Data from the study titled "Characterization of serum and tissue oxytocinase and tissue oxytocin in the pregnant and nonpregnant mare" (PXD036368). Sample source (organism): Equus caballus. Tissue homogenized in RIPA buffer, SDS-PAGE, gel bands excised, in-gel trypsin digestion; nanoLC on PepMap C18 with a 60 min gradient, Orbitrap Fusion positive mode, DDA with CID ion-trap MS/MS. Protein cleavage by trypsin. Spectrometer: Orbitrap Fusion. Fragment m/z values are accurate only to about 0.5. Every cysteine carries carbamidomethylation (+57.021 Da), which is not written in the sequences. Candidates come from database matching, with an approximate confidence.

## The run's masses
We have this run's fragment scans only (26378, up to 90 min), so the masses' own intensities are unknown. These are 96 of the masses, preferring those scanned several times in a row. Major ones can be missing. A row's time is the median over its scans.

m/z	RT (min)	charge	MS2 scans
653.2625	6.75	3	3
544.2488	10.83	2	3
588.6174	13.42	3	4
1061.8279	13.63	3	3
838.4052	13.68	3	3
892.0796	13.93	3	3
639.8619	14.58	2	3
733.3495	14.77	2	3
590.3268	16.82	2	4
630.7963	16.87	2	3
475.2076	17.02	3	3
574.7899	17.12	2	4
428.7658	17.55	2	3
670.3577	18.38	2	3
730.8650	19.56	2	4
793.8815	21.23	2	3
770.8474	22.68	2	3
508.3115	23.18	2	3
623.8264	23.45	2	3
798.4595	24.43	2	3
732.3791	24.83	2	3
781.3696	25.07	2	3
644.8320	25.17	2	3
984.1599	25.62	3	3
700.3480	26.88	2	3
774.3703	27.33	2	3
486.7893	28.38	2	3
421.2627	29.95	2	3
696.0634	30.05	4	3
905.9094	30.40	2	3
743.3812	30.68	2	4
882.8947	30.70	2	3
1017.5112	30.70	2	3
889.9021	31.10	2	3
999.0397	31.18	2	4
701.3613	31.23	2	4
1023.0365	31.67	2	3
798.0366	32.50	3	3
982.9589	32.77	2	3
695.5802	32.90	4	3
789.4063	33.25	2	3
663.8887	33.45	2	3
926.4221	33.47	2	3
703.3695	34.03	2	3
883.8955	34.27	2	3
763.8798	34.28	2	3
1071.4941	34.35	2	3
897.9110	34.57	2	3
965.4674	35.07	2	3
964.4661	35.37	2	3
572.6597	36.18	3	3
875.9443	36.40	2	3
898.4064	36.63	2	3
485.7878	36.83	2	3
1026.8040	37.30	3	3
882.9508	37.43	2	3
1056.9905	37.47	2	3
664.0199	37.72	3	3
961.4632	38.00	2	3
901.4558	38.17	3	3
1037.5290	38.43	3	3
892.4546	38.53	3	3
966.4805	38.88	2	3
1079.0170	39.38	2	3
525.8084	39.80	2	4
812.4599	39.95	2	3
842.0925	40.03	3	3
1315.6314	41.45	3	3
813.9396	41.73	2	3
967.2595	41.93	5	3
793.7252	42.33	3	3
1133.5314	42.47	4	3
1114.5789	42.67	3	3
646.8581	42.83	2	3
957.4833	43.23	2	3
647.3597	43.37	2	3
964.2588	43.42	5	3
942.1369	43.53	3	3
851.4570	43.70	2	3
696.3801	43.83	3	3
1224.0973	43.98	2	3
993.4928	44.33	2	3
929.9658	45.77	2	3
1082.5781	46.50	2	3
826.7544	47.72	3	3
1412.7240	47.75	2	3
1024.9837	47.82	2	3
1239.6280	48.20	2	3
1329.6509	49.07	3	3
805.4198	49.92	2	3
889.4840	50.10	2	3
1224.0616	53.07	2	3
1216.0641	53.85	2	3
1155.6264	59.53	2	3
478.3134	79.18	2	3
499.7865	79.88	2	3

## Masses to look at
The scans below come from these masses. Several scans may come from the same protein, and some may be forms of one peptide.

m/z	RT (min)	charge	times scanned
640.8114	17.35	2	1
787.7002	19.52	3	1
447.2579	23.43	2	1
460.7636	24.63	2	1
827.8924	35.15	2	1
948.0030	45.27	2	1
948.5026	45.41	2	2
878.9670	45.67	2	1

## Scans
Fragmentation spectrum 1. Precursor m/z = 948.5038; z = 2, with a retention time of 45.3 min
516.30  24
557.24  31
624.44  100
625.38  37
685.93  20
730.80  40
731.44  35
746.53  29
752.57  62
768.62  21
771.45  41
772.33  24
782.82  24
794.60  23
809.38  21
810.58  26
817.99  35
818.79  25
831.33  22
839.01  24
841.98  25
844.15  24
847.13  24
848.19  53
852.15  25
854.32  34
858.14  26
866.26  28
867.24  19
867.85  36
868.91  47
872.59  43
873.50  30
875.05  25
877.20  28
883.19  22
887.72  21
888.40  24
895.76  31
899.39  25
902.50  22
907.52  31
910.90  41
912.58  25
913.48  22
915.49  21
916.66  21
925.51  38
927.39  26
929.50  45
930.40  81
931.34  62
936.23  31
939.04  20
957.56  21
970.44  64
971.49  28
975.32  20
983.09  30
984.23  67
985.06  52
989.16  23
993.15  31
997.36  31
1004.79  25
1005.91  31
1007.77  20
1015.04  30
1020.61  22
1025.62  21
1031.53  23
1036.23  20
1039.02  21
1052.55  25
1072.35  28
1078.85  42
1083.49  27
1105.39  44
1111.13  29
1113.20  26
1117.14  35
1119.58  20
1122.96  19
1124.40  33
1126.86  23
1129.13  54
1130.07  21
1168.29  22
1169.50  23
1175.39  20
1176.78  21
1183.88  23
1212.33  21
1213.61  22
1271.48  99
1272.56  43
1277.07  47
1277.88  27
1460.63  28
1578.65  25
Assignment: TAYEISFLAQM(+15.99)PPLGLK via the M+1 peak (likely)
From: Alpha-mannosidase (MAN2A1, F6VHV0), if the peptide is right
Assigned peaks:
y6 624.44
y6 13C 625.38
y7 771.45
y7 13C 772.33
y8 899.39
b8 925.51
precursor-H2O^2 939.04
y9 970.44
y9 13C 971.49
y10 1083.49
b11 1271.48
b11 13C 1272.56

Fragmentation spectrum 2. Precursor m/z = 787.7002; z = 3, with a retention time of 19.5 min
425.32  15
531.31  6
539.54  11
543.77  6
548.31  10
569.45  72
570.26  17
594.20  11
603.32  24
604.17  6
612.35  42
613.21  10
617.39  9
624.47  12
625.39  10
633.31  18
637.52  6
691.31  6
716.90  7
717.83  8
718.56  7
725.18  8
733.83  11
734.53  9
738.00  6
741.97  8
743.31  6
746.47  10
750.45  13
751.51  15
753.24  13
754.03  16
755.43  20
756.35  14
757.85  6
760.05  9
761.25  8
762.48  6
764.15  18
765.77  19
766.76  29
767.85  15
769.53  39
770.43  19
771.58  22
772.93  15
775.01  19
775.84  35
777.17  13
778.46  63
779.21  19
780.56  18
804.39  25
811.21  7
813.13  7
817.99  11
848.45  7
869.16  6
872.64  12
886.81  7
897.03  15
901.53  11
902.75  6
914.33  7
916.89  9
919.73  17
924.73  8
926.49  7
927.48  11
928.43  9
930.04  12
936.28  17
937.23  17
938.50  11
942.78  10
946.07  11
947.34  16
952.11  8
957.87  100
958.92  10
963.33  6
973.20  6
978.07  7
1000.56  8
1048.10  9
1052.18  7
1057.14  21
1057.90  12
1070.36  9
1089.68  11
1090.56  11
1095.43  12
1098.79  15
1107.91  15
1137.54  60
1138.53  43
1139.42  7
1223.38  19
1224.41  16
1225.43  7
Assignment: unassigned

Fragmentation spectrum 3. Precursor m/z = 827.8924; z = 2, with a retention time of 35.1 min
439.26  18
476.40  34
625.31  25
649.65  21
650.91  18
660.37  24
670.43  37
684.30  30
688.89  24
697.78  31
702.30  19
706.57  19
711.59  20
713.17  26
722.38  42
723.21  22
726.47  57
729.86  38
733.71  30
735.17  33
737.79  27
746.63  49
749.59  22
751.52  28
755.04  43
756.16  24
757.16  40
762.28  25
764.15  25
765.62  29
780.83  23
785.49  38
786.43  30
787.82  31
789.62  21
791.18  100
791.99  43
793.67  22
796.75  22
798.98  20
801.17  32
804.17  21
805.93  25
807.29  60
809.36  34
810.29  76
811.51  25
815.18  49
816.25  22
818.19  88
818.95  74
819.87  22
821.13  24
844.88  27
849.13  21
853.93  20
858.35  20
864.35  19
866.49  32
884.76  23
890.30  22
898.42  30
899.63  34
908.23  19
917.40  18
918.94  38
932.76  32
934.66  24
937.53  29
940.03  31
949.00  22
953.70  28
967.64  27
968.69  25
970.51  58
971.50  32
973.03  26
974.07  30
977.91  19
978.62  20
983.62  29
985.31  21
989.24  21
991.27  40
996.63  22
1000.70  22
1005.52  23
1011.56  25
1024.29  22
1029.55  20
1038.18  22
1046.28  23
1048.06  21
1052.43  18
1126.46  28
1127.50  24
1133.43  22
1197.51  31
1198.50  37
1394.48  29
Assignment: FLSSSYYM(+15.99)ALTEAR (very likely)
From: Alpha-mannosidase (MAN2A1, F6VHV0)
Assigned peaks:
y4 476.40
y6 660.37
y12^2 697.78
y7 807.29
y8 970.51
y8 13C 971.50
y9 1133.43
y12 1394.48

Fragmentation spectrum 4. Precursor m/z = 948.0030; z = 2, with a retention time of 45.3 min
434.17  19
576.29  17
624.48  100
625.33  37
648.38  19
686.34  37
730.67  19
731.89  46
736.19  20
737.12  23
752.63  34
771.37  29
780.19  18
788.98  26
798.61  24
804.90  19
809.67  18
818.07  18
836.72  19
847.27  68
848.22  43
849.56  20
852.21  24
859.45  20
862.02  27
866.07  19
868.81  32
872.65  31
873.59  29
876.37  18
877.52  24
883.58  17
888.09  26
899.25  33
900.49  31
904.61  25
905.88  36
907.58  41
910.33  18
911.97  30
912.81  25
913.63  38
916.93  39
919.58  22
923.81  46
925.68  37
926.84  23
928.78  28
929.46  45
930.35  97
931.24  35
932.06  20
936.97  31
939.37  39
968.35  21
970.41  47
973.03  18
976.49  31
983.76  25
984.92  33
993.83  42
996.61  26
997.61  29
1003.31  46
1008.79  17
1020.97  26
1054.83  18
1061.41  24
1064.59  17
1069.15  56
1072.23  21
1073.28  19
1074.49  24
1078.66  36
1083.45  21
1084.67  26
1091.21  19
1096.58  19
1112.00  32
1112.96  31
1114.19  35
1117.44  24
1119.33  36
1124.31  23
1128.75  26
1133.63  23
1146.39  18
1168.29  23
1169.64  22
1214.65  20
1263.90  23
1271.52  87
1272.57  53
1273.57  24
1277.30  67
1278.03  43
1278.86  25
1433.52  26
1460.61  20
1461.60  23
Assignment: TAYEISFLAQM(+15.99)PPLGLK (very likely)
From: Alpha-mannosidase (MAN2A1, F6VHV0)
Assigned peaks:
y6 624.48
y6 13C 625.33
y7 771.37
y15^2 862.02
y8 899.25
precursor-H2O^2 939.37
y9 970.41
b9 996.61
y10 1083.45
b11 1271.52
b11 13C 1272.57

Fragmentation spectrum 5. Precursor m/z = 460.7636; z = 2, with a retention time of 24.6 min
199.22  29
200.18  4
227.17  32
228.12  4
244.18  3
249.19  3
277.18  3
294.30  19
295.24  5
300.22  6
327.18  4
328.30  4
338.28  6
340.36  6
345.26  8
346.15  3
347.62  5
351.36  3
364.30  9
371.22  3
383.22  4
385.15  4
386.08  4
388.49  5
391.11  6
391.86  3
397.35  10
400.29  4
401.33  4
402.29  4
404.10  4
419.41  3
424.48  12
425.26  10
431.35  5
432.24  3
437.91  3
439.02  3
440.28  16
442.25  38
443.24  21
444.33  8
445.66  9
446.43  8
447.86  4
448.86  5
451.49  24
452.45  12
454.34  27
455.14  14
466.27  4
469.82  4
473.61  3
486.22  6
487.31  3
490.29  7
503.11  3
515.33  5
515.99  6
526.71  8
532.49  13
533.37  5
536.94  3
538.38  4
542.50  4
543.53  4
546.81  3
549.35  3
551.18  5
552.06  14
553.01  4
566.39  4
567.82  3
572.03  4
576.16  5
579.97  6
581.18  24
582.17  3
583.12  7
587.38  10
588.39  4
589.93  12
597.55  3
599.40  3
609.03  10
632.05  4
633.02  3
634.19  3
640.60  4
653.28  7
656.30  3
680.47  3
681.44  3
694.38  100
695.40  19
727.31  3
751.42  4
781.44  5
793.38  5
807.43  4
Assignment: LLLDQYR (near certain)
From: Alpha-mannosidase (MAN2A1, F6VHV0)
Assigned peaks:
a2 199.22
b2 227.17
y2 338.28
y3 466.27
y4 581.18
y4 13C 582.17
y5 694.38
y5 13C 695.40
y6 807.43

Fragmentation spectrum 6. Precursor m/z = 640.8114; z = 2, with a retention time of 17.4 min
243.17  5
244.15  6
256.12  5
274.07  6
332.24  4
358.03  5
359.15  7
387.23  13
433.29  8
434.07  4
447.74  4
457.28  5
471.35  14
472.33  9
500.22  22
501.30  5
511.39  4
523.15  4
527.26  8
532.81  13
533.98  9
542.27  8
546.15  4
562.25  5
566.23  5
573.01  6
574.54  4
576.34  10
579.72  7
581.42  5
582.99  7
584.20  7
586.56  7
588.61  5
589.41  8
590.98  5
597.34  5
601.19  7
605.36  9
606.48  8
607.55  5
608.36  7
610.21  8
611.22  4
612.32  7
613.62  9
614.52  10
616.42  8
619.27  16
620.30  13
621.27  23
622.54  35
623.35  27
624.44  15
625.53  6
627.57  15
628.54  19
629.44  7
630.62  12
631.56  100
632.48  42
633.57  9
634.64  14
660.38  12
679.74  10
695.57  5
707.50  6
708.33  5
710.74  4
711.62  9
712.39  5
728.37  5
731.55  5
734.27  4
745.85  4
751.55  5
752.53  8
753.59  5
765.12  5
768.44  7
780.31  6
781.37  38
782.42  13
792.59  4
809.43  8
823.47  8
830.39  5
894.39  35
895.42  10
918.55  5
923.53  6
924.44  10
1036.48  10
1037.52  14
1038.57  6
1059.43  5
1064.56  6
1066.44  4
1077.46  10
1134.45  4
Assignment: DTGLLCSTTQGK (near certain)
From: Alpha-mannosidase (MAN2A1, F6VHV0)
Assigned peaks:
b3-H2O 256.12
b3 274.07
y3 332.24
a4 359.15
b4 387.23
y4 433.29
b5 500.22
b5 13C 501.30
y10^2 532.81
y6 621.27
precursor-H2O^2 631.56
b6 660.38
y7 781.37
y7 13C 782.42
b8-H2O 830.39
y8 894.39
y8 13C 895.42
b10-H2O 1059.43
y10 1064.56
b10 1077.46
b11 1134.45

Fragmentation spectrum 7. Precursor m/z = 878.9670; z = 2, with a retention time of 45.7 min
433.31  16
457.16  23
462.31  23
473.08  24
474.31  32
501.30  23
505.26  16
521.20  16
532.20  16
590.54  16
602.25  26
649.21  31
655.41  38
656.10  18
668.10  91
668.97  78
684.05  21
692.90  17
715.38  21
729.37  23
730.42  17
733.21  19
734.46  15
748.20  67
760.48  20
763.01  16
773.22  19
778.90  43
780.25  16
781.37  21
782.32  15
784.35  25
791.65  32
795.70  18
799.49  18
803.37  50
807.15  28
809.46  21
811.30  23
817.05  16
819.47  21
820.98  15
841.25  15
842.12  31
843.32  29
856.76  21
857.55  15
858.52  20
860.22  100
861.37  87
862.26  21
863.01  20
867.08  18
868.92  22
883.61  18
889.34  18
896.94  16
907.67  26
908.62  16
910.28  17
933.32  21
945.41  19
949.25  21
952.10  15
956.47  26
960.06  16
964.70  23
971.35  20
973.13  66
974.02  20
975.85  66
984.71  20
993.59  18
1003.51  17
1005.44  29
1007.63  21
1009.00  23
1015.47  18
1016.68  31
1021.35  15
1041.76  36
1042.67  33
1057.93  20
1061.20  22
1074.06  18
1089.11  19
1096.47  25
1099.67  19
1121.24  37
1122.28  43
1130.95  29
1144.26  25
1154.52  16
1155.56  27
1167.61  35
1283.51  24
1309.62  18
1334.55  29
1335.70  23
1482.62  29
Assignment: AAEILYYFALQQAQK (very likely)
From: Alpha-mannosidase (MAN2A1, F6VHV0)
Assigned peaks:
y4 474.31
y5 602.25
y6 715.38
y9 1096.47
b10 1155.56

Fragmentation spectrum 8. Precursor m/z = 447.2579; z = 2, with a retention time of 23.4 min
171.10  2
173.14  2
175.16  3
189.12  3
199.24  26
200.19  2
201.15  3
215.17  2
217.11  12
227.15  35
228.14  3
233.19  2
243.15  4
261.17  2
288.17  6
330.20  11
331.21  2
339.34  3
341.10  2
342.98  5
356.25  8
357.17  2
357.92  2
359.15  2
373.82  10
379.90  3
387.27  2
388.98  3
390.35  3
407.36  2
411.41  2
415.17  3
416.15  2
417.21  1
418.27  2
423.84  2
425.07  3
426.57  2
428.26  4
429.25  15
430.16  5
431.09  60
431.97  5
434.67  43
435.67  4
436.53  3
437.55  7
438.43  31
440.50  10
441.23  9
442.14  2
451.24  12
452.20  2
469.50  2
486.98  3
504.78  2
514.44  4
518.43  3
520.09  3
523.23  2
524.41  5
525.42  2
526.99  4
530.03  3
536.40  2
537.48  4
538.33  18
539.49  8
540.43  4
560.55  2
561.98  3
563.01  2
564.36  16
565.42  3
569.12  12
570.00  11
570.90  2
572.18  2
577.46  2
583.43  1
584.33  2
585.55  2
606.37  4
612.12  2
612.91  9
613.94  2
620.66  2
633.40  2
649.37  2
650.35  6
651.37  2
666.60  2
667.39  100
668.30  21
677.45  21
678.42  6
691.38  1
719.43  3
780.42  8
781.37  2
Assignment: ILESYLR (near certain)
From: Alpha-mannosidase (MAN2A1, F6VHV0)
Assigned peaks:
y1 175.16
a2 199.24
b2 227.15
y2 288.17
b3 356.25
b3 13C 357.17
precursor-H2O^2 438.43
y3 451.24
y3 13C 452.20
y4 538.33
y4 13C 539.49
b5 606.37
y5-NH3 650.35
y5-NH3 13C 651.37
y5 667.39
y5 13C 668.30
b6 719.43
y6 780.42
y6 13C 781.37

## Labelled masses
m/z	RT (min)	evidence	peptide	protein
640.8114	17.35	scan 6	DTGLLCSTTQGK	MAN2A1
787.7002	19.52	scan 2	unknown	-
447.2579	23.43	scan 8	ILESYLR	MAN2A1
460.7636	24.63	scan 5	LLLDQYR	MAN2A1
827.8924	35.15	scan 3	FLSSSYYM(+15.99)ALTEAR	MAN2A1
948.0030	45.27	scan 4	TAYEISFLAQM(+15.99)PPLGLK	MAN2A1
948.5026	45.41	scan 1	TAYEISFLAQM(+15.99)PPLGLK via the M+1 peak (uncertain)	MAN2A1, if the peptide is right
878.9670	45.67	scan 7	AAEILYYFALQQAQK	MAN2A1

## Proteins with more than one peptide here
- Scans 3, 4, 5, 6, 7 and 8: 6 peptides of Alpha-mannosidase (MAN2A1, F6VHV0). These scans cover residues 402-408, 519-540, 546-559, 701-717 and 1084-1095 of its 1145 residues. Scan 1 may belong here too.